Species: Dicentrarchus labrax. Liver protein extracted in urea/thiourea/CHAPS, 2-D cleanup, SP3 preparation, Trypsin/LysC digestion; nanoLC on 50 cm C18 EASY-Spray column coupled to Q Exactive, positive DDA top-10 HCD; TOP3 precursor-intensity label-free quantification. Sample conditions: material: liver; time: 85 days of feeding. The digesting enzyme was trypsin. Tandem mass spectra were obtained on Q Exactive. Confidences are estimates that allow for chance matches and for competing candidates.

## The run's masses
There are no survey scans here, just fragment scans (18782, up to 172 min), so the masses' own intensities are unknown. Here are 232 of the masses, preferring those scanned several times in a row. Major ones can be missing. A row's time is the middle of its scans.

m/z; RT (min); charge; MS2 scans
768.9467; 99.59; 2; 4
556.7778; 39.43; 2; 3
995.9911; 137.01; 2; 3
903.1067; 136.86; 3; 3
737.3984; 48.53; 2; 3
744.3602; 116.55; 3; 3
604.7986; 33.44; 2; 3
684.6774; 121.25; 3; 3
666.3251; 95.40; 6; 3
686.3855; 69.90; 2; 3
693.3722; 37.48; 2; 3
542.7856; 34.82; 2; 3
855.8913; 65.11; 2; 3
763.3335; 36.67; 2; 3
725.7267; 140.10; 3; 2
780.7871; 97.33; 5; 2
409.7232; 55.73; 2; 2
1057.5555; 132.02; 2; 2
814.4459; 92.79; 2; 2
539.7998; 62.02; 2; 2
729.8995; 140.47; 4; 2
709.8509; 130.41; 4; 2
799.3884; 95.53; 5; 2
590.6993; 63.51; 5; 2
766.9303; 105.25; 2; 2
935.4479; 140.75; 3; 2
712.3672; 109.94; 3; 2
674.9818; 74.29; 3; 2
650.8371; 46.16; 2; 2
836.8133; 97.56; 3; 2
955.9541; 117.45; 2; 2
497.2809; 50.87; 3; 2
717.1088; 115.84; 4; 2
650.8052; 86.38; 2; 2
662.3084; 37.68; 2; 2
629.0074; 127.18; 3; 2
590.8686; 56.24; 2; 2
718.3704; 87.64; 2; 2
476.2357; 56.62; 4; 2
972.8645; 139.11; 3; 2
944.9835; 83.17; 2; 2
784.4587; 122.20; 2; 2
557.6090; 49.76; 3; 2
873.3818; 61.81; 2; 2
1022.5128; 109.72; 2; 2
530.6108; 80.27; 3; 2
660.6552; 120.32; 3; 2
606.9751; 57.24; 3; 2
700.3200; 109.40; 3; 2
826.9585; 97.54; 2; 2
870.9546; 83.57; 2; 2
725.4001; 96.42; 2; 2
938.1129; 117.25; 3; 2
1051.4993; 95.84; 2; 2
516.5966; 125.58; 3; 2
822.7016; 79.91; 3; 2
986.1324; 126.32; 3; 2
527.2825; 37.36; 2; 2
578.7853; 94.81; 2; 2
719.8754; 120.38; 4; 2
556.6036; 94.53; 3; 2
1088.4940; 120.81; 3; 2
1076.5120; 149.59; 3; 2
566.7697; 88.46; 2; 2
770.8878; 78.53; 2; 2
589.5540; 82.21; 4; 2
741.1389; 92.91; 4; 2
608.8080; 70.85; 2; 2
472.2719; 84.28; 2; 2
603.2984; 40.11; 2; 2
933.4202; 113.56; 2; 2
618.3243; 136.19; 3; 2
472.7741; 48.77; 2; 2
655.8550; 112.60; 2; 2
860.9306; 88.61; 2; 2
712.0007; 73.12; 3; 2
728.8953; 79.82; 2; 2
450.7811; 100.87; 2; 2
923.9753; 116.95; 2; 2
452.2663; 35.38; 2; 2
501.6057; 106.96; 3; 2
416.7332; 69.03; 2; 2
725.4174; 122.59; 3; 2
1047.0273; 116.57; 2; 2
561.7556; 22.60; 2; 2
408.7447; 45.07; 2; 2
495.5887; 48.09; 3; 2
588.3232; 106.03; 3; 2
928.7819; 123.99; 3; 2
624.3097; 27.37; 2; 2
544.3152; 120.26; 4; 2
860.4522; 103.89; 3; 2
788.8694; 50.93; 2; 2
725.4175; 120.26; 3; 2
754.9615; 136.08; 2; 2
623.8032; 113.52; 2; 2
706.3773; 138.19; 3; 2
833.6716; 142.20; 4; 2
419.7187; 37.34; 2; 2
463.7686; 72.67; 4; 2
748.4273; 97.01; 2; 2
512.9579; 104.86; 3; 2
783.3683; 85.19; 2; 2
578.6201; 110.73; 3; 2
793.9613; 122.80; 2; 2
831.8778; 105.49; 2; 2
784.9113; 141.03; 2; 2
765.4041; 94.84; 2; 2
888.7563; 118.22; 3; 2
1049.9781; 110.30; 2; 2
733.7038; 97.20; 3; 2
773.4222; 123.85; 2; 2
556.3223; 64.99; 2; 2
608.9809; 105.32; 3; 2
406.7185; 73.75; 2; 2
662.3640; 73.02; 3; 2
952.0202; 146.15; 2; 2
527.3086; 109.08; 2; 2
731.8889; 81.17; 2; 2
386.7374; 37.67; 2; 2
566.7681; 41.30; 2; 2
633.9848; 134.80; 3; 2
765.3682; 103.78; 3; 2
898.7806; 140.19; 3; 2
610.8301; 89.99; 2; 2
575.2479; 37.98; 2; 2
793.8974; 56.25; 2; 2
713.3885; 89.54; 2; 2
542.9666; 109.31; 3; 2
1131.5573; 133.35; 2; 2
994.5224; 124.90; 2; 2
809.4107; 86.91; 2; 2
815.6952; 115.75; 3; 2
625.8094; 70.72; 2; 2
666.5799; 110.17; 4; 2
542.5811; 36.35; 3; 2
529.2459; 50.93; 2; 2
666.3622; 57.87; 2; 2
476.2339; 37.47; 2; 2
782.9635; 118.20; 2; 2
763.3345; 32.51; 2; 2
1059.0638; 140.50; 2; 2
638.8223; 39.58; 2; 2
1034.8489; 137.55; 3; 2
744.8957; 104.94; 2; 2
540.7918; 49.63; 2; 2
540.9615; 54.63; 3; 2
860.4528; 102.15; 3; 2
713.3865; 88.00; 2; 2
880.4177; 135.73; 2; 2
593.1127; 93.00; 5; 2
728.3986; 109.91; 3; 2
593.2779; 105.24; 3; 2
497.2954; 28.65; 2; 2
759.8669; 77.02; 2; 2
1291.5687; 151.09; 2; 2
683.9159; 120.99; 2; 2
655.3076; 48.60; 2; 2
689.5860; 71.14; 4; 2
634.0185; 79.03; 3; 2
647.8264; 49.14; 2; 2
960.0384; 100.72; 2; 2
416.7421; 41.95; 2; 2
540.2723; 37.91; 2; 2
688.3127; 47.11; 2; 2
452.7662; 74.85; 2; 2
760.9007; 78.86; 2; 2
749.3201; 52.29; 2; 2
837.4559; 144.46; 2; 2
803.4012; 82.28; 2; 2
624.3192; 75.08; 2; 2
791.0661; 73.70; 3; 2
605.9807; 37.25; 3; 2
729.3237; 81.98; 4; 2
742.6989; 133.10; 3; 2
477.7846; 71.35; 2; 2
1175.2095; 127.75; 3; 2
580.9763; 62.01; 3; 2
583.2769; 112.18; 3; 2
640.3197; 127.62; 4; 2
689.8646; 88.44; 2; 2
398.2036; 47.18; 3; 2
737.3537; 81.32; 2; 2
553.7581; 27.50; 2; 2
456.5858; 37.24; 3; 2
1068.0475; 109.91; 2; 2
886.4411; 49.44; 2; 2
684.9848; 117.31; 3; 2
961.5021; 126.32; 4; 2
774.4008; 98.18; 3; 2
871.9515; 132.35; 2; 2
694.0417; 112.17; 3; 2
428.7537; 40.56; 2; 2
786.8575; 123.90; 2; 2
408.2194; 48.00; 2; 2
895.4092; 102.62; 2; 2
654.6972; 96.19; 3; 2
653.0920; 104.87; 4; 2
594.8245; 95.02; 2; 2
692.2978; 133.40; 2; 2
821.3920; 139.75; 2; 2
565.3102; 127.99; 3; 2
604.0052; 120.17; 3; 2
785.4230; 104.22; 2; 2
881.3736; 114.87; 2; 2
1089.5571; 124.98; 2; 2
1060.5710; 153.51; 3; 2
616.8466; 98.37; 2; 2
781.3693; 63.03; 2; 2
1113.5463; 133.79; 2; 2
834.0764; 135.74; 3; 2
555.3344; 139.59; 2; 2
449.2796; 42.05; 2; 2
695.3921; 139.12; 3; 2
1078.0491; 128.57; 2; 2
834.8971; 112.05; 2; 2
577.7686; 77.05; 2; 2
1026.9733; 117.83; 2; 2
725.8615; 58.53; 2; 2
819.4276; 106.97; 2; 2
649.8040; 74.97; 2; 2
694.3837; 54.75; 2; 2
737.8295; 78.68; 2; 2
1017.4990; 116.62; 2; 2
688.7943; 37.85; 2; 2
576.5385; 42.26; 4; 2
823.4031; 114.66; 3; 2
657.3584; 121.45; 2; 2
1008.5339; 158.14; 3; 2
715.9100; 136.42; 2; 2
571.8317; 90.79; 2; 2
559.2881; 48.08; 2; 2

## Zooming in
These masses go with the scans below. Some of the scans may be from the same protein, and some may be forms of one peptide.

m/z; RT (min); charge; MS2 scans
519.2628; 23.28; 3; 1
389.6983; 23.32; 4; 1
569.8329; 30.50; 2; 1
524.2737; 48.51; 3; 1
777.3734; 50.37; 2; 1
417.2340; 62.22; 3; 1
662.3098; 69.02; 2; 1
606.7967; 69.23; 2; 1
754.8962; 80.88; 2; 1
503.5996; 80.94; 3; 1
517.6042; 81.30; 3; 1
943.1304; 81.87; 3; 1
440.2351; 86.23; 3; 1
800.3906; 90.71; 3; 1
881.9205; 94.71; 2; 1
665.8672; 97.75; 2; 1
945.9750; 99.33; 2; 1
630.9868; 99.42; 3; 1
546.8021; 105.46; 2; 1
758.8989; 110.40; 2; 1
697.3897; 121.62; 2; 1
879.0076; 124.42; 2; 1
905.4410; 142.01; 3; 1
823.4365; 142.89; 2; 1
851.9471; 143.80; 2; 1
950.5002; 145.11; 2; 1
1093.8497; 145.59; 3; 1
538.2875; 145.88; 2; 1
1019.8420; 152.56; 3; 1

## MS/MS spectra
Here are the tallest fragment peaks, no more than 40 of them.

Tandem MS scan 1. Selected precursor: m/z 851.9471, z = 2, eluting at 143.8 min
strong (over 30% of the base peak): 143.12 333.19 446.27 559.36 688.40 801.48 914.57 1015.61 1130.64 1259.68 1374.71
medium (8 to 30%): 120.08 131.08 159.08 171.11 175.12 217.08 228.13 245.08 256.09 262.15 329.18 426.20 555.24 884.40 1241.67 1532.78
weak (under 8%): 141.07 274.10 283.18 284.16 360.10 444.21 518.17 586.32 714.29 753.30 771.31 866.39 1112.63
Candidates, best first:
1) GLGTDEDTLIEILASR (very strong)
Peak identities:
* 801.48 = y(7)
* 688.40 = y(6)
* 1130.64 = y(10)
* 914.57 = y(8)
* 1015.61 = y(9)
* 446.27 = y(4)
* 143.12 = a(2)
* 559.36 = y(5)
* 1374.71 = y(12)
* 1259.68 = y(11)
* 333.19 = y(3)
* 171.11 = b(2)
* 1532.78 = y(14)
* 262.15 = y(2)
* 256.09 = internal-GTD-H2O
* 175.12 = y(1)
* 228.13 = b(3)
* 159.08 = internal-GT
* 245.08 = internal-DE
* 426.20 = b(5)-H2O
* 1241.67 = y(11)-H2O
* 217.08 = internal-TD
* 329.18 = b(4)
* 555.24 = b(6)-H2O
* 131.08 = internal-GT-CO
* 884.40 = b(9)-H2O
* 274.10 = internal-GTD
* 360.10 = internal-DED
* 771.31 = b(8)-H2O
* 141.07 = internal-GT-H2O
* 1112.63 = y(10)-H2O
* 444.21 = b(5)

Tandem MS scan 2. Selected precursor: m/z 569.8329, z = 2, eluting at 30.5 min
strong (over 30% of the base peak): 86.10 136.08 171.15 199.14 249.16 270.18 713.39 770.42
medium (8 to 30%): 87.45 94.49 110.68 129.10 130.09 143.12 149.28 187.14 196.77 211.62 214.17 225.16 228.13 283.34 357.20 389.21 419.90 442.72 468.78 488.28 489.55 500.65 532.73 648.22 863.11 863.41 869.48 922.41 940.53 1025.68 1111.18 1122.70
Candidates, best first:
1) VVAVGPGAVNQK (very strong)
Peak identities:
* 199.14 = b(2)
* 770.42 = y(8)
* 171.15 = a(2)
* 270.18 = b(3)
* 713.39 = y(7)
* 357.20 = y(7)^2
* 389.21 = y(3)
* 488.28 = y(4)
* 869.48 = y(9)
* 940.53 = y(10)
* 130.09 = y(1)-NH3
* 228.13 = internal-AVG
* 129.10 = y(1)-H2O

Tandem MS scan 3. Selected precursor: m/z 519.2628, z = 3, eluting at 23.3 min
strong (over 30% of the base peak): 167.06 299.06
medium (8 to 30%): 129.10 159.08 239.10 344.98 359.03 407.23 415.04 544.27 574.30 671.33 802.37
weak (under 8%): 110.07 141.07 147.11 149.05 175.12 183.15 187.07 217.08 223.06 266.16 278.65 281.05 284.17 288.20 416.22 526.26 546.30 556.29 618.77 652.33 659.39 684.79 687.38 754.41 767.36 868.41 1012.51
Candidates, best first:
1) DATKQPLMC[+57.0215]VQHK (very strong)
Peak identities:
* 159.08 = a(2)
* 544.27 = b(5)
* 802.37 = y(6)
* 129.10 = y(1)-H2O
* 671.33 = y(5)
* 284.17 = y(2)
* 110.07 = Imm-H
* 187.07 = b(2)
* 147.11 = y(1)
* 526.26 = b(5)-H2O
* 416.22 = b(4)
* 1012.51 = y(8)
* 266.16 = y(2)-H2O
* 754.41 = b(7)

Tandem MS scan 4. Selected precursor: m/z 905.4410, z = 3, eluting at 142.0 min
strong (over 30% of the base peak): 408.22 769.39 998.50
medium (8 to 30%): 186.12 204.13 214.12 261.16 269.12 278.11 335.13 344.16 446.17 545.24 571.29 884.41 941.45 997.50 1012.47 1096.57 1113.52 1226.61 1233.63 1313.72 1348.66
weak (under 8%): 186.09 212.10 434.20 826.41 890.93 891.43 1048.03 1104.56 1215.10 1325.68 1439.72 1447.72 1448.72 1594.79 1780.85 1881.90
Candidates, best first:
1) GTQGYNVLTGEFVDHVLDPTYFGGK (very strong)
Peak identities:
* 769.39 = y(7)
* 408.22 = y(4)
* 261.16 = y(3)
* 997.50 = y(9)
* 884.41 = y(8)
* 1096.57 = y(10)
* 1348.66 = y(12)
* 1233.63 = y(11)
* 186.12 = y(2)-H2O
* 941.45 = y(17)^2
* 344.16 = b(4)
* 269.12 = b(3)-H2O
* 571.29 = y(5)
* 278.11 = internal-YN
* 204.13 = y(2)
* 335.13 = internal-GYN
* 214.12 = internal-NV
* 891.43 = y(16)^2 iso1
* 1881.90 = y(17)
* 1104.56 = y(20)^2
* 1594.79 = y(14)
* 186.09 = internal-QG
* 434.20 = internal-GYNV
* 890.93 = y(16)^2
* 1448.72 = y(13) iso1
* 1447.72 = y(13)
* 1780.85 = y(16)

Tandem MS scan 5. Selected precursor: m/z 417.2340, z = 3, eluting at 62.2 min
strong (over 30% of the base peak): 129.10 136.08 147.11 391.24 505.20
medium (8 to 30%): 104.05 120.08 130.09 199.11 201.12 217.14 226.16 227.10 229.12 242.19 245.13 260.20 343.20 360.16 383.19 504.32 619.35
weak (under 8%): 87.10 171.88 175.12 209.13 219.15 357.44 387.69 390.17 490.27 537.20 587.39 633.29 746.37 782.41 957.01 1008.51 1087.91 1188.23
Candidates, best first:
1) LKPEYDIMLK (very strong)
Peak identities:
* 129.10 = y(1)-H2O
* 147.11 = y(1)
* 505.20 = internal-PEYD
* 136.08 = Imm-Y
* 391.24 = y(3)
* 260.20 = y(2)
* 130.09 = y(1)-NH3
* 227.10 = internal-PE
* 217.14 = internal-IM-CO
* 504.32 = y(4)
* 199.11 = internal-PE-CO
* 201.12 = internal-DI-CO
* 104.05 = Imm-M
* 245.13 = internal-IM
* 619.35 = y(5)
* 242.19 = b(2)
* 383.19 = y(6)-NH3^2
* 229.12 = internal-DI
* 360.16 = internal-DIM
* 226.16 = internal-KP
* 1008.51 = y(8)
* 782.41 = y(6)
* 390.17 = internal-PEY
* 746.37 = b(6)

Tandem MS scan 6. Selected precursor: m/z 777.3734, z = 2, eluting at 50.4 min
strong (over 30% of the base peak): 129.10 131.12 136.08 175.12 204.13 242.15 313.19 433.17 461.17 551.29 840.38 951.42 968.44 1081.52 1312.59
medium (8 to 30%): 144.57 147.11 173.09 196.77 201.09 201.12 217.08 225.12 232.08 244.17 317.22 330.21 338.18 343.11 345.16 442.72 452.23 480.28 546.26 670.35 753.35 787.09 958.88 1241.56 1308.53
Candidates, best first:
1) LQAC[+57.0215]LQSSDVNYR (very strong)
Peak identities:
* 242.15 = b(2)
* 840.38 = y(7)
* 968.44 = y(8)
* 1312.59 = y(11)
* 136.08 = Imm-Y
* 175.12 = y(1)
* 1081.52 = y(9)
* 313.19 = b(3)
* 551.29 = y(4)
* 951.42 = y(8)-NH3
* 753.35 = y(6)
* 1241.56 = y(10)
* 452.23 = y(3)
* 225.12 = b(2)-NH3
* 338.18 = y(2)
* 232.08 = internal-AC[+57.0215]
* 345.16 = internal-AC[+57.0215]L

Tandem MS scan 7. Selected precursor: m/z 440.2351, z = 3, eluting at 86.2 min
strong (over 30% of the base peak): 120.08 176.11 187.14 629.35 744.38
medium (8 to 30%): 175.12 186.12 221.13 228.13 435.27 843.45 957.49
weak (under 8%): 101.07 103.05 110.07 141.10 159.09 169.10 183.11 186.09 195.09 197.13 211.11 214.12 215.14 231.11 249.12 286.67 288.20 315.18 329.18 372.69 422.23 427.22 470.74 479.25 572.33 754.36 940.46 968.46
Candidates, best first:
1) FTINVDGHFLR (very strong)
Peak identities:
* 120.08 = Imm-F
* 744.38 = y(6)
* 629.35 = y(5)
* 187.14 = internal-TI-CO
* 221.13 = a(2)
* 957.49 = y(8)
* 186.12 = internal-NV-CO
* 843.45 = y(7)
* 228.13 = internal-IN
* 435.27 = y(3)
* 175.12 = y(1)
* 249.12 = b(2)
* 479.25 = y(8)^2
* 110.07 = Imm-H
* 231.11 = b(2)-H2O
* 197.13 = internal-TI-H2O
* 215.14 = internal-TI
* 214.12 = internal-NV
* 572.33 = y(4)
* 288.20 = y(2)
* 372.69 = y(6)^2
* 315.18 = y(5)^2
* 422.23 = y(7)^2
* 329.18 = internal-TIN
* 940.46 = y(8)-NH3
* 195.09 = internal-GH
* 286.67 = y(4)^2
* 470.74 = y(8)-NH3^2

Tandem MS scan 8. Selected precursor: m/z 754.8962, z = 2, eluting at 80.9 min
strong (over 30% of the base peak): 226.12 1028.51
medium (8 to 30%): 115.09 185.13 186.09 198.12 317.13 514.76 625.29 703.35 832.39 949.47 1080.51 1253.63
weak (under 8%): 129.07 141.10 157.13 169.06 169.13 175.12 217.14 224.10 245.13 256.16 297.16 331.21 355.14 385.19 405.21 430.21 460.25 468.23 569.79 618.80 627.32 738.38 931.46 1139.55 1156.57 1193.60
Candidates, best first:
1) LAAPQPVEGWEGVR (very strong)
Peak identities:
* 1028.51 = y(9)
* 226.12 = internal-PQ
* 185.13 = b(2)
* 703.35 = y(6)
* 832.39 = y(7)
* 1253.63 = y(11)
* 198.12 = internal-PQ-CO
* 514.76 = y(9)^2
* 931.46 = y(8)
* 331.21 = y(3)
* 627.32 = y(11)^2
* 569.79 = y(10)-H2O^2
* 157.13 = a(2)
* 1139.55 = y(10)-NH3
* 256.16 = b(3)
* 1156.57 = y(10)
* 618.80 = y(11)-NH3^2
* 297.16 = internal-APQ
* 175.12 = y(1)
* 460.25 = y(4)
Likely also present: GQMLMPNIGYGSNK (2+), giving b(2) 186.09, b(3) 317.13, y(4) 405.21, b(4) 430.21, y(6) 625.29, y(7) 738.38, y(9) 949.47, y(10) 1080.51, y(11) 1193.60

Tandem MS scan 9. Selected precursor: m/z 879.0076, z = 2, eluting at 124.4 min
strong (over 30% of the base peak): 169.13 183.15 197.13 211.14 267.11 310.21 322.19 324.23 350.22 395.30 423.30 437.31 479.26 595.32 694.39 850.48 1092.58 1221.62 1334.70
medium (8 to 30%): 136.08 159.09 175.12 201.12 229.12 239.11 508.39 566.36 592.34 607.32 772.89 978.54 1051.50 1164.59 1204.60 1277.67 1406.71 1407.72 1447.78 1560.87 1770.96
Candidates, best first:
1) VPLLLENQGVVGYLSR (strong)
Peak identities:
* 1221.62 = y(11)
* 1092.58 = y(10)
* 1334.70 = y(12)
* 211.14 = internal-PL
* 324.23 = internal-PLL
* 850.48 = y(8)
* 197.13 = b(2)
* 694.39 = y(6)
* 423.30 = b(4)
* 595.32 = y(5)
* 395.30 = a(4)
* 183.15 = internal-PL-CO
* 310.21 = b(3)
* 437.31 = internal-PLLL
* 169.13 = a(2)
* 1560.87 = y(14)
* 978.54 = y(9)
* 1447.78 = y(13)
* 136.08 = Imm-Y
* 175.12 = y(1)
* 201.12 = internal-LS
* 566.36 = internal-PLLLE
* 1204.60 = y(11)-NH3
Likely also present: IVHEILSELDLGDFR (2+), giving y(2) 322.19, b(3) 350.22, b(4) 479.26, b(5) 592.34, y(5) 607.32, y(9) 1051.50, y(10) 1164.59, y(11) 1277.67, y(12) 1406.71

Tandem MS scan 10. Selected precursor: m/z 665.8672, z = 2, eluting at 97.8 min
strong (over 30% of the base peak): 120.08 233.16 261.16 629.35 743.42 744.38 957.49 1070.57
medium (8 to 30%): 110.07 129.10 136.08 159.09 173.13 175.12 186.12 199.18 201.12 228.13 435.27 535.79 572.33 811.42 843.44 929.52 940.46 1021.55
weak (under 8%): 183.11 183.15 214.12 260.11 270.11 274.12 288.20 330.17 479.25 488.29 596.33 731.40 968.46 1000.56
Candidates, best first:
1) FLINVDGHFLR (very strong)
Peak identities:
* 233.16 = a(2)
* 120.08 = Imm-F
* 629.35 = y(5)
* 261.16 = b(2)
* 957.49 = y(8)
* 744.38 = y(6)
* 1070.57 = y(9)
* 843.44 = y(7)
* 175.12 = y(1)
* 228.13 = internal-IN
* 110.07 = Imm-H
* 186.12 = internal-NV-CO
* 435.27 = y(3)
* 535.79 = y(9)^2
* 940.46 = y(8)-NH3
* 572.33 = y(4)
* 479.25 = y(8)^2
* 214.12 = internal-NV
* 288.20 = y(2)
* 488.29 = b(4)

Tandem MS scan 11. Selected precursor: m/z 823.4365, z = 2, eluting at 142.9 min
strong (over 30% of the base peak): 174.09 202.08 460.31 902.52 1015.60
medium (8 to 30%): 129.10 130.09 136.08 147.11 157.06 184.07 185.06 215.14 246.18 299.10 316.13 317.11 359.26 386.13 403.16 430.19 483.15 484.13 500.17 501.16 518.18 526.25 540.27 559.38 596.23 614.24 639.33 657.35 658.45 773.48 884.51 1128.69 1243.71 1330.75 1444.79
Candidates, best first:
1) NSNSDLIEDVVTLVK (very strong)
Peak identities:
* 902.52 = y(8)
* 202.08 = b(2)
* 1015.60 = y(9)
* 460.31 = y(4)
* 174.09 = a(2)
* 773.48 = y(7)
* 1128.69 = y(10)
* 147.11 = y(1)
* 559.38 = y(5)
* 299.10 = b(3)-NH3
* 1243.71 = y(11)
* 1330.75 = y(12)
* 246.18 = y(2)
* 359.26 = y(3)
* 658.45 = y(6)
* 317.11 = internal-NSD
* 185.06 = b(2)-NH3
* 129.10 = y(1)-H2O
* 501.16 = b(5)-NH3
* 518.18 = b(5)
* 316.13 = b(3)
* 386.13 = b(4)-NH3
* 403.16 = b(4)
* 614.24 = b(6)-NH3
* 884.51 = y(8)-H2O
* 215.14 = internal-TL
* 184.07 = b(2)-H2O
* 130.09 = y(1)-NH3
* 430.19 = internal-NSDL
* 500.17 = b(5)-H2O
* 1444.79 = y(13)

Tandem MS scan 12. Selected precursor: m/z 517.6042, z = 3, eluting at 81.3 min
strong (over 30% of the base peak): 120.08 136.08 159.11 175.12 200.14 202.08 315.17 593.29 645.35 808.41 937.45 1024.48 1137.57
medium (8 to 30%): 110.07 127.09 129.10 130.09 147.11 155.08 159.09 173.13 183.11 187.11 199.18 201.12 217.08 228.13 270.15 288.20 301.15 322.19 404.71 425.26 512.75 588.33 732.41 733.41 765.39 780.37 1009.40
Candidates, best first:
1) VSNLLSEYGYHLR (very strong)
Peak identities:
* 1024.48 = y(8)
* 808.41 = y(6)
* 202.08 = internal-SN
* 645.35 = y(5)
* 200.14 = internal-NL-CO
* 136.08 = Imm-Y
* 175.12 = y(1)
* 159.11 = a(2)
* 1137.57 = y(9)
* 315.17 = internal-SNL
* 937.45 = y(7)
* 187.11 = b(2)
* 110.07 = Imm-H
* 425.26 = y(3)
* 228.13 = internal-NL
* 288.20 = y(2)
* 201.12 = internal-LS
* 183.11 = internal-LS-H2O
* 301.15 = b(3)
* 588.33 = y(4)
* 404.71 = y(6)^2
* 512.75 = y(8)^2
* 173.13 = internal-LS-CO
* 217.08 = internal-SE

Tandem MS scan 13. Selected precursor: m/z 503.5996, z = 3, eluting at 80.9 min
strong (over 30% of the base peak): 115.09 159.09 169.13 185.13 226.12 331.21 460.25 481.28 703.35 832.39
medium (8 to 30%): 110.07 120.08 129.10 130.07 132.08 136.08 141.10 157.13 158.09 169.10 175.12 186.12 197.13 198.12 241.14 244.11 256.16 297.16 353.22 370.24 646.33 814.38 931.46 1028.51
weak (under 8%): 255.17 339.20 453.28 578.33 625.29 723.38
The same neutral mass as scan 8, at another charge and at about the same time. The peaks in common include scan 8's b(3), y(1), y(3), y(4), y(6), y(7), y(8) and y(9).
Candidates, best first:
1) LAAPQPVEGWEGVR (very strong)
Peak identities:
* 832.39 = y(7)
* 226.12 = internal-PQ
* 703.35 = y(6)
* 169.13 = internal-PV-CO
* 481.28 = b(5)
* 331.21 = y(3)
* 185.13 = b(2)
* 460.25 = y(4)
* 159.09 = Imm-W
* 1028.51 = y(9)
* 175.12 = y(1)
* 157.13 = a(2)
* 197.13 = internal-PV
* 169.10 = internal-AP
* 814.38 = y(7)-H2O
* 646.33 = y(5)
* 297.16 = internal-APQ
* 141.10 = internal-AP-CO
* 198.12 = internal-PQ-CO
* 931.46 = y(8)
* 256.16 = b(3)
* 244.11 = internal-GW
* 158.09 = y(1)-NH3
* 353.22 = b(4)
* 453.28 = a(5)
* 578.33 = b(6)

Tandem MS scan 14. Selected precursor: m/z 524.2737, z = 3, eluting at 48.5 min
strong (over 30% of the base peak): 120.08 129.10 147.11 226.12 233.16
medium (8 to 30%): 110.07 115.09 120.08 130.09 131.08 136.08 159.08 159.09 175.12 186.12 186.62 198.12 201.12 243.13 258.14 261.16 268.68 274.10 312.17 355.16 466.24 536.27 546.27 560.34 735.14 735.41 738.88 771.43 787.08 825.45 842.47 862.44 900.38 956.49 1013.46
Candidates, best first:
1) FIPQEMGAHTVNVK (strong)
Peak identities:
* 120.08 = Imm-F
* 233.16 = a(2)
* 147.11 = y(1)
* 129.10 = y(1)-H2O
* 226.12 = internal-PQ
* 110.07 = Imm-H
* 355.16 = internal-PQE
* 130.09 = y(1)-NH3
* 201.12 = internal-TV
* 198.12 = internal-PQ-CO
* 560.34 = y(5)
* 261.16 = b(2)
* 956.49 = y(9)
* 825.45 = y(8)

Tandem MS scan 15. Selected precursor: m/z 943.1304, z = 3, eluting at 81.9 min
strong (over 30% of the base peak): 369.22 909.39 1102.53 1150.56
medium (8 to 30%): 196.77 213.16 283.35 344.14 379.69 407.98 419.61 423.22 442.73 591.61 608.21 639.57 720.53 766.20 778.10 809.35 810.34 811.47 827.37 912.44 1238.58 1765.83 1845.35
Candidates, best first:
1) IVEDAPPIDLQAEAQHTSGEVEEPPR (weak)
Peak identities:
* 1150.56 = y(21)^2
* 369.22 = y(3)
* 423.22 = internal-PPID
* 213.16 = b(2)
* 912.44 = y(8)
* 344.14 = internal-VED

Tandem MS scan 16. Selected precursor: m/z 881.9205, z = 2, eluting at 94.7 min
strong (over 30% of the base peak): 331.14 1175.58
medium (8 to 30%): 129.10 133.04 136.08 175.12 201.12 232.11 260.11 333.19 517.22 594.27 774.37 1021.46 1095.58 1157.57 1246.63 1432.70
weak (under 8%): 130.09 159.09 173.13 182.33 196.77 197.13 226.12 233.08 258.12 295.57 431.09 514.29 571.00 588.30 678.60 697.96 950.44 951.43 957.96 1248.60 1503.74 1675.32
Candidates, best first:
1) C[+57.0215]VAWAPSGNLLATC[+57.0215]SR (strong)
Peak identities:
* 1175.58 = y(11)
* 331.14 = b(3)
* 260.11 = b(2)
* 232.11 = a(2)
* 1432.70 = y(13)
* 175.12 = y(1)
* 517.22 = b(4)
* 594.27 = y(5)
* 133.04 = a(1)
* 1157.57 = y(11)-H2O
* 1503.74 = y(14)
* 588.30 = y(11)^2
* 258.12 = internal-AW
* 159.09 = Imm-W

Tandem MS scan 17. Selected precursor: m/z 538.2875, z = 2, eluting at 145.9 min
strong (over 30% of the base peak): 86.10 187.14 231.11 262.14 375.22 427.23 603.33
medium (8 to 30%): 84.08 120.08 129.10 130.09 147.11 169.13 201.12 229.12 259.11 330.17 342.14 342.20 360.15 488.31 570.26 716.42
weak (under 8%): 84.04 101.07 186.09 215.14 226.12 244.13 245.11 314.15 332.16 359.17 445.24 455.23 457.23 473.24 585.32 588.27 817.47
Candidates, best first:
1) [-17.0265]-QFTIDLLDK (very strong)
Peak identities:
* 603.33 = y(5)
* 86.10 = Imm-L/I
* 262.14 = y(2)
* 187.14 = internal-TI-CO
* 375.22 = y(3)
* 231.11 = a(2)
* 229.12 = internal-ID
* 147.11 = y(1)
* 488.31 = y(4)
* 360.15 = b(3)
* 716.42 = y(6)
* 120.08 = Imm-F
* 129.10 = y(1)-H2O
* 201.12 = internal-ID-CO
* 342.20 = internal-IDL
* 130.09 = y(1)-NH3
* 330.17 = internal-TID
* 259.11 = b(2)
* 84.08 = Imm-K-NH3
* 570.26 = b(5)-H2O
* 342.14 = b(3)-H2O
* 215.14 = internal-TI
* 244.13 = y(2)-H2O
* 457.23 = internal-DLLD
* 817.47 = y(7)
* 84.04 = a(1)
* 455.23 = b(4)-H2O
* 445.24 = a(4)
* 332.16 = a(3)
* 588.27 = b(5)
* 245.11 = y(2)-NH3
* 473.24 = b(4)
* 101.07 = Imm-Q
* 585.32 = y(5)-H2O

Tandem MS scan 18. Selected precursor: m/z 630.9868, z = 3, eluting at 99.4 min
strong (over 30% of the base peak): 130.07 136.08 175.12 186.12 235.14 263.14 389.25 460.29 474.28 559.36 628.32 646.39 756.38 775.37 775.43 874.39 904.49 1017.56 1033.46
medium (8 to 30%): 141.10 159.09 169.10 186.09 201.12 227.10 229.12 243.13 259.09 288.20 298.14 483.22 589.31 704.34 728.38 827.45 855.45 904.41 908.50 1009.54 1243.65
Candidates, best first:
1) YVEPEAGQLEESVATLR (very strong)
Peak identities:
* 460.29 = y(4)
* 775.43 = y(7)
* 136.08 = Imm-Y
* 646.39 = y(6)
* 175.12 = y(1)
* 235.14 = a(2)
* 186.12 = y(3)-H2O^2
* 559.36 = y(5)
* 874.39 = b(8)
* 263.14 = b(2)
* 1017.56 = y(9)
* 389.25 = y(3)
* 227.10 = internal-EP
* 298.14 = internal-PEA
* 483.22 = internal-PEAGQ
* 288.20 = y(2)
* 243.13 = internal-LE
* 186.09 = internal-GQ
* 229.12 = internal-VE
* 201.12 = internal-VE-CO
* 259.09 = internal-EE

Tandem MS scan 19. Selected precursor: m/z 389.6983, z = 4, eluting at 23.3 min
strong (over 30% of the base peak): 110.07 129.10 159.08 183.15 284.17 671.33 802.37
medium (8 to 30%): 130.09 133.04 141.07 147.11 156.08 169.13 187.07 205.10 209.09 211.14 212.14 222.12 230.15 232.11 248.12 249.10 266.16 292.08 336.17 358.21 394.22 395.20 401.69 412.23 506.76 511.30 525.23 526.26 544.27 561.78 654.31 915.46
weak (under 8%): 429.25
Same neutral mass as scan 3, in a different charge state and at about the same time. Shared peaks include that scan's b(2), b(5), y(1), y(2), y(5) and y(6).
Candidates, best first:
1) DATKQPLMC[+57.0215]VQHK (very strong)
Peak identities:
* 159.08 = a(2)
* 129.10 = y(1)-H2O
* 671.33 = y(5)
* 183.15 = internal-PL-CO
* 110.07 = Imm-H
* 284.17 = y(2)
* 802.37 = y(6)
* 266.16 = y(2)-H2O
* 511.30 = y(4)
* 230.15 = internal-TK
* 187.07 = b(2)
* 358.21 = internal-TKQ
* 211.14 = internal-PL
* 133.04 = Imm-C(cam)
* 394.22 = y(3)-H2O
* 395.20 = y(3)-NH3
* 915.46 = y(7)
* 147.11 = y(1)
* 130.09 = y(1)-NH3
* 544.27 = b(5)
* 401.69 = y(6)^2
* 506.76 = y(8)^2
* 412.23 = y(3)
* 292.08 = internal-MC[+57.0215]
* 336.17 = y(5)^2
* 212.14 = internal-TK-H2O
* 526.26 = b(5)-H2O
* 525.23 = internal-C[+57.0215]VQH
* 654.31 = y(5)-NH3
* 429.25 = internal-ATKQ

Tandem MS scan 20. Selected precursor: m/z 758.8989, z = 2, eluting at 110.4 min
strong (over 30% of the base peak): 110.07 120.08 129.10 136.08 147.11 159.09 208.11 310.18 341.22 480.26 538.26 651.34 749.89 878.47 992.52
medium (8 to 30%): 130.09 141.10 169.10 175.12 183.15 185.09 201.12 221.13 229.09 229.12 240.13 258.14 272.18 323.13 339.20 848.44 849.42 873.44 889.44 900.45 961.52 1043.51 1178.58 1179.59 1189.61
Candidates, best first:
1) QPLWNNLLNNYK (very strong)
Peak identities:
* 159.09 = Imm-W
* 136.08 = Imm-Y
* 129.10 = y(1)-H2O
* 147.11 = y(1)
* 992.52 = y(8)
* 341.22 = internal-NLL
* 651.34 = y(5)
* 749.89 = parent-H2O^2
* 310.18 = y(2)
* 538.26 = y(4)
* 878.47 = y(7)
* 208.11 = b(2)-H2O
* 130.09 = y(1)-NH3
* 1189.61 = b(10)-H2O
* 849.42 = b(7)-NH3
* 848.44 = b(7)-H2O
* 1179.59 = y(9) iso1
* 961.52 = b(8)-H2O
* 229.09 = internal-NN
* 339.20 = b(3)
* 1178.58 = y(9)

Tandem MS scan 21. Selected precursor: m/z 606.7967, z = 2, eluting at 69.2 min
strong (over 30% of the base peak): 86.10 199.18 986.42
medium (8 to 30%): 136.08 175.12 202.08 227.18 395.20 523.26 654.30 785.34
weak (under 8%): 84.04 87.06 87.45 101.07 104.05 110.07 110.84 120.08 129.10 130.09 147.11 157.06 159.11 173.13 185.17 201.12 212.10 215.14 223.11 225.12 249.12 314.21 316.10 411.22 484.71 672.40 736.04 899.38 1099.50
Candidates, best first: no reliable match

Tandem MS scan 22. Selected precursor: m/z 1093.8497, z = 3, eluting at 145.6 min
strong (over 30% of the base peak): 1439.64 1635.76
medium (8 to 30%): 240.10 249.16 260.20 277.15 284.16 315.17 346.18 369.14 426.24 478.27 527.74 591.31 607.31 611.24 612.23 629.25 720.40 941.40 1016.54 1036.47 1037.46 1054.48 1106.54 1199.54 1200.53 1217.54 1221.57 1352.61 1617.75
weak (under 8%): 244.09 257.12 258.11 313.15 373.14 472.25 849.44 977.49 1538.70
Candidates, best first:
1) QQEQDPTNLYISNLPVSMDEQELESMLK (very strong)
Peak identities:
* 1635.76 = y(14)
* 1439.64 = y(12)
* 1037.46 = b(9)-NH3
* 1054.48 = b(9)
* 1221.57 = y(10)
* 240.10 = b(2)-NH3
* 478.27 = y(4)
* 941.40 = b(8)
* 611.24 = b(5)-H2O
* 629.25 = b(5)
* 612.23 = b(5)-NH3
* 1106.54 = y(9)
* 315.17 = internal-ISN
* 1217.54 = b(10)
* 1352.61 = y(11)
* 607.31 = y(5)
* 720.40 = y(6)
* 1036.47 = b(9)-H2O
* 369.14 = b(3)-NH3
* 249.16 = internal-LY-CO
* 1200.53 = b(10)-H2O iso1
* 1199.54 = b(10)-H2O
* 1617.75 = y(14)-H2O
* 284.16 = internal-PVS
* 260.20 = y(2)
* 277.15 = internal-LY
* 426.24 = internal-PTNL
* 258.11 = internal-QE
* 1538.70 = y(13)
* 257.12 = b(2)
* 313.15 = internal-PTN
* 244.09 = internal-QD
* 849.44 = y(7)
* 373.14 = internal-EQD
* 977.49 = y(8)

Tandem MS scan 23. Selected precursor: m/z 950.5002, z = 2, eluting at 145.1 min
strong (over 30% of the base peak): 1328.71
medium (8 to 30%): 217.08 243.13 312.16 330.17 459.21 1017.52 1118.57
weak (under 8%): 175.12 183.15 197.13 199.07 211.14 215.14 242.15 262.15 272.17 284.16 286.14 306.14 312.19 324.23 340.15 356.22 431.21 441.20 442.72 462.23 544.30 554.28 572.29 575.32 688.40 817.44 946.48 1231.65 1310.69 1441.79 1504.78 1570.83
Candidates, best first:
1) DTLELPLTAEELLAESR (very strong)
Peak identities:
* 1328.71 = y(12)
* 459.21 = b(4)
* 312.16 = b(3)-H2O
* 1118.57 = y(10)
* 243.13 = internal-LE
* 330.17 = b(3)
* 1017.52 = y(9)
* 217.08 = b(2)
* 211.14 = internal-LP
* 183.15 = internal-LP-CO
* 262.15 = y(2)
* 1441.79 = y(13)
* 441.20 = b(4)-H2O
* 946.48 = y(8)
* 817.44 = y(7)
* 572.29 = b(5)
* 462.23 = y(4)
* 688.40 = y(6)
* 215.14 = internal-TL
* 175.12 = y(1)
* 1570.83 = y(14)
* 554.28 = b(5)-H2O
* 1231.65 = y(11)
* 356.22 = internal-LEL
* 199.07 = b(2)-H2O
* 1310.69 = y(12)-H2O
* 431.21 = a(4)
* 575.32 = y(5)
* 197.13 = internal-TL-H2O
* 324.23 = internal-LPL
* 544.30 = a(5)
* 312.19 = internal-PLT

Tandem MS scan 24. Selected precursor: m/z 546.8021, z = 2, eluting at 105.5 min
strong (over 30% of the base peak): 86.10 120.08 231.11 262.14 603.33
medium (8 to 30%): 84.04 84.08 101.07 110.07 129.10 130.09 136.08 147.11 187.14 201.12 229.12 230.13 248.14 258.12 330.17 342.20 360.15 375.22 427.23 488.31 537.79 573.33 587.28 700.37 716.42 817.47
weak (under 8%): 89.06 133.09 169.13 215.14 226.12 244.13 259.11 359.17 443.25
Relative to scan 17, the neutral mass is about 17.03 Da heavier. The peaks in common include that scan's y(1), y(2), y(3), y(4), y(5), y(6) and y(7).
Candidates, best first:
1) QFTIDLLDK (very strong)
Peak identities:
* 86.10 = Imm-L/I
* 120.08 = Imm-F
* 262.14 = y(2)
* 603.33 = y(5)
* 147.11 = y(1)
* 129.10 = y(1)-H2O
* 84.08 = Imm-K-NH3
* 187.14 = internal-TI-CO
* 817.47 = y(7)
* 587.28 = b(5)-H2O
* 537.79 = parent-H2O^2
* 375.22 = y(3)
* 488.31 = y(4)
* 130.09 = y(1)-NH3
* 84.04 = Imm-Q-NH3
* 248.14 = a(2)
* 330.17 = internal-TID
* 700.37 = b(6)-H2O
* 229.12 = internal-ID
* 716.42 = y(6)
* 258.12 = b(2)-H2O
* 360.15 = b(3)-NH3
* 101.07 = a(1)
* 201.12 = internal-ID-CO
* 342.20 = internal-IDL
* 359.17 = b(3)-H2O
* 244.13 = y(2)-H2O
* 259.11 = b(2)-NH3
* 443.25 = internal-TIDL
* 215.14 = internal-TI

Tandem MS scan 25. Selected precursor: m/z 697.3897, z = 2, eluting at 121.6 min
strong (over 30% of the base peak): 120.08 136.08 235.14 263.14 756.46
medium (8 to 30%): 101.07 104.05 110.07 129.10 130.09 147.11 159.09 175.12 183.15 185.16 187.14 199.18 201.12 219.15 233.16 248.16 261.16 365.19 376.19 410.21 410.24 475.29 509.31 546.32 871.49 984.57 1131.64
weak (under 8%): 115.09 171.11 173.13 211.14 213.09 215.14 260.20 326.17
Candidates, best first:
1) YVFLDPLAGAVTK (very strong)
Peak identities:
* 136.08 = Imm-Y
* 235.14 = a(2)
* 120.08 = Imm-F
* 756.46 = y(8)
* 263.14 = b(2)
* 871.49 = y(9)
* 233.16 = internal-FL-CO
* 129.10 = y(1)-H2O
* 1131.64 = y(11)
* 147.11 = y(1)
* 410.21 = b(3)
* 376.19 = internal-FLD
* 475.29 = y(5)
* 130.09 = y(1)-NH3
* 261.16 = internal-FL
* 201.12 = internal-VT
* 984.57 = y(10)
* 509.31 = internal-PLAGAV
* 183.15 = internal-PL-CO
* 410.24 = internal-PLAGA
* 248.16 = y(2)
* 546.32 = y(6)
* 211.14 = internal-PL
* 171.11 = internal-AV
* 173.13 = internal-VT-CO
* 213.09 = internal-DP
* 326.17 = internal-LDP

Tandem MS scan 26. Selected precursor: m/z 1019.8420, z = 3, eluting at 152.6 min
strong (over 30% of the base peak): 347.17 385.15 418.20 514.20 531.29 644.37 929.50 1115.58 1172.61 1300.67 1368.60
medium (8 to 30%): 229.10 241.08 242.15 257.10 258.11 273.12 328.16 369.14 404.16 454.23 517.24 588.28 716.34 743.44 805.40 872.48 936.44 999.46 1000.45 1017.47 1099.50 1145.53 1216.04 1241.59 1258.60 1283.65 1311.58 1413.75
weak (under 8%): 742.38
Candidates, best first: no confident match

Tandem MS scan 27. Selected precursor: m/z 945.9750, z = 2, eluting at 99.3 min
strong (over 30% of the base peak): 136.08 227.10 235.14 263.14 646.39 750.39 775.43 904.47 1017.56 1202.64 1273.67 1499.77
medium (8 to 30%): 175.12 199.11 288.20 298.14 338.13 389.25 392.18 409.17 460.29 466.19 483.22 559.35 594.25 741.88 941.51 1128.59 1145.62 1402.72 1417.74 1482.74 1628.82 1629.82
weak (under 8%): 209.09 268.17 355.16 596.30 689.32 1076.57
The same neutral mass as scan 18, at another charge and at about the same time. Recurring here: scan 18's y(1), y(2), y(3), y(4), y(5), y(6), y(7) and y(9).
Candidates, best first:
1) YVEPEAGQLEESVATLR (very strong)
Peak identities:
* 235.14 = a(2)
* 1202.64 = y(11)
* 1017.56 = y(9)
* 1499.77 = y(14)
* 263.14 = b(2)
* 904.47 = y(8)
* 136.08 = Imm-Y
* 1273.67 = y(12)
* 750.39 = y(14)^2
* 227.10 = internal-EP
* 775.43 = y(7)
* 646.39 = y(6)
* 298.14 = internal-PEA
* 483.22 = internal-PEAGQ
* 460.29 = y(4)
* 1145.62 = y(10)
* 199.11 = internal-EP-CO
* 1402.72 = y(13)
* 175.12 = y(1)
* 392.18 = b(3)
* 1629.82 = y(15) iso1
* 559.35 = y(5)
* 288.20 = y(2)
* 1628.82 = y(15)
* 389.25 = y(3)
* 1482.74 = y(14)-NH3
* 1128.59 = y(10)-NH3
* 209.09 = internal-EP-H2O
* 689.32 = b(6)
* 355.16 = internal-PEAG
* 596.30 = internal-PEAGQL

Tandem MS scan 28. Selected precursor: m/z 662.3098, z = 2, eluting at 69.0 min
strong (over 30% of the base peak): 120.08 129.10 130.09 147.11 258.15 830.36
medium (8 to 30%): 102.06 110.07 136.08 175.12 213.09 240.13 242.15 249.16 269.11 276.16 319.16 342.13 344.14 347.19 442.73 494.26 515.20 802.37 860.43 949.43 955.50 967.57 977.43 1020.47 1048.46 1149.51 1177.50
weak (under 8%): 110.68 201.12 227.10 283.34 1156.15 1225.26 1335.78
Candidates, best first:
1) C[+39.9949]AGSRPAFFAEK (very weak)
Peak identities:
* 129.10 = y(1)-H2O
* 147.11 = y(1)
* 130.09 = y(1)-NH3
* 120.08 = Imm-F
* 830.36 = b(8)
* 258.15 = y(2)-H2O
* 1048.46 = b(10)
* 977.43 = b(9)
* 1020.47 = a(10)
* 347.19 = y(3)
* 1177.50 = b(11)
* 102.06 = Imm-E
* 276.16 = y(2)
* 949.43 = a(9)
* 515.20 = b(5)
* 494.26 = y(4)
* 802.37 = a(8)

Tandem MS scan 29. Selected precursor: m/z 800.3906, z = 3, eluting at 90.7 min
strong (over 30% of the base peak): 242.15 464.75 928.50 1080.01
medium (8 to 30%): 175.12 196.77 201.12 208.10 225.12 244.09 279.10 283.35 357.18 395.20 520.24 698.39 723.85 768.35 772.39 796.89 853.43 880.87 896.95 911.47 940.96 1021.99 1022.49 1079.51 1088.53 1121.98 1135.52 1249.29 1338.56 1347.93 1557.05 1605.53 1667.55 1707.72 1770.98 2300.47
Candidates, best first:
1) LQDYSSIFTEATDPSSQTRPR (strong)
Peak identities:
* 928.50 = y(8)
* 464.75 = y(8)^2
* 242.15 = b(2)
* 357.18 = b(3)
* 225.12 = b(2)-NH3
* 244.09 = internal-QD
* 1079.51 = y(19)^2
* 1022.49 = y(18)^2 iso1
* 911.47 = y(8)-NH3
* 520.24 = b(4)
* 896.95 = y(16)^2
* 279.10 = internal-DY
* 1021.99 = y(18)^2
* 853.43 = y(15)^2
* 201.12 = internal-SI
* 796.89 = y(14)^2
* 175.12 = y(1)

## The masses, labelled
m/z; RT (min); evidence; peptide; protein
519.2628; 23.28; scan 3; DATKQPLMC[+57.0215]VQHK; ces2b
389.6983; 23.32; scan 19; DATKQPLMC[+57.0215]VQHK; ces2b
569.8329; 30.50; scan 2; VVAVGPGAVNQK; 10 kDa heat shock protein, mitochondrial (A0A8K2A5H0)
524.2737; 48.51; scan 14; FIPQEMGAHTVNVK; Filamin C, gamma b (actin binding protein 280) (A0A8C4HEM5)
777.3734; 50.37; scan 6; LQAC[+57.0215]LQSSDVNYR; ifrd2
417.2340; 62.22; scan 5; LKPEYDIMLK; Obg like ATPase 1 (A0A8C4EGE8)
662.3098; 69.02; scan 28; C[+39.9949]AGSRPAFFAEK (only a guess); anxa1a, if the peptide is right
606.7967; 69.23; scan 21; unknown; -
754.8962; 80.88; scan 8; LAAPQPVEGWEGVR; ces2b
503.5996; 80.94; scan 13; LAAPQPVEGWEGVR; ces2b
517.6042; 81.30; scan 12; VSNLLSEYGYHLR; DNA-directed RNA polymerase subunit beta (A0A8C4H4W6)
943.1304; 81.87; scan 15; IVEDAPPIDLQAEAQHTSGEVEEPPR (uncertain); DNA-directed RNA polymerase subunit beta (A0A8C4H4W6), if the peptide is right
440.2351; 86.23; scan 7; FTINVDGHFLR; ces2b
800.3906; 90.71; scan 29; LQDYSSIFTEATDPSSQTRPR; wash1
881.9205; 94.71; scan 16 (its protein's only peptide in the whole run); C[+57.0215]VAWAPSGNLLATC[+57.0215]SR; CIAO1 (rests on one peptide)
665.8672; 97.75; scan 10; FLINVDGHFLR; ces2b
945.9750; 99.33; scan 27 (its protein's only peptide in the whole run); YVEPEAGQLEESVATLR; MICOS complex subunit (A0A8C4EGE2) (rests on one peptide)
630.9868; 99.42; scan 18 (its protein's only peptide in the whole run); YVEPEAGQLEESVATLR; MICOS complex subunit (A0A8C4EGE2) (rests on one peptide)
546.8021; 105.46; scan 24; QFTIDLLDK; ces2b
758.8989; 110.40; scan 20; QPLWNNLLNNYK; ATP-dependent helicase RENT1 (A0A8C4NTP6)
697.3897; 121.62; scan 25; YVFLDPLAGAVTK; wash1
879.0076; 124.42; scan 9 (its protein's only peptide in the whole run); VPLLLENQGVVGYLSR; ctps1a (rests on one peptide)
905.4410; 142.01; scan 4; GTQGYNVLTGEFVDHVLDPTYFGGK; MACPF domain-containing protein (A0A8C4EN75)
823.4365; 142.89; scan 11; NSNSDLIEDVVTLVK; MACPF domain-containing protein (A0A8C4EN75)
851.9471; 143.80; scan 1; GLGTDEDTLIEILASR; anxa1a
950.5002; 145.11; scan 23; DTLELPLTAEELLAESR; pudp
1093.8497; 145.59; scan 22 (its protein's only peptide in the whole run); QQEQDPTNLYISNLPVSMDEQELESMLK; RNA binding motif, single stranded interacting protein 2a (A0A8C4ERT1) (rests on one peptide)
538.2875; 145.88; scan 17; [-17.0265]-QFTIDLLDK; ces2b
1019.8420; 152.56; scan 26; unknown; -

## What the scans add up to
- Scans 3, 7, 8, 10, 13, 17, 19 and 24: 5 peptides of Carboxylesterase 2b (ces2b, A0A8P4GEB0). These scans cover residues 69-104, 307-317 and 837-847 of its 1088 residues.
- Scans 4 and 11: 2 peptides of MACPF domain-containing protein (A0A8C4EN75). These scans cover residues 115-139 and 369-383 of its 544 residues.
- Scans 25 and 29: 2 peptides of WAS protein family homolog 1 (wash1, A0A8P4KF43). These scans cover residues 130-150 and 216-228 of its 503 residues.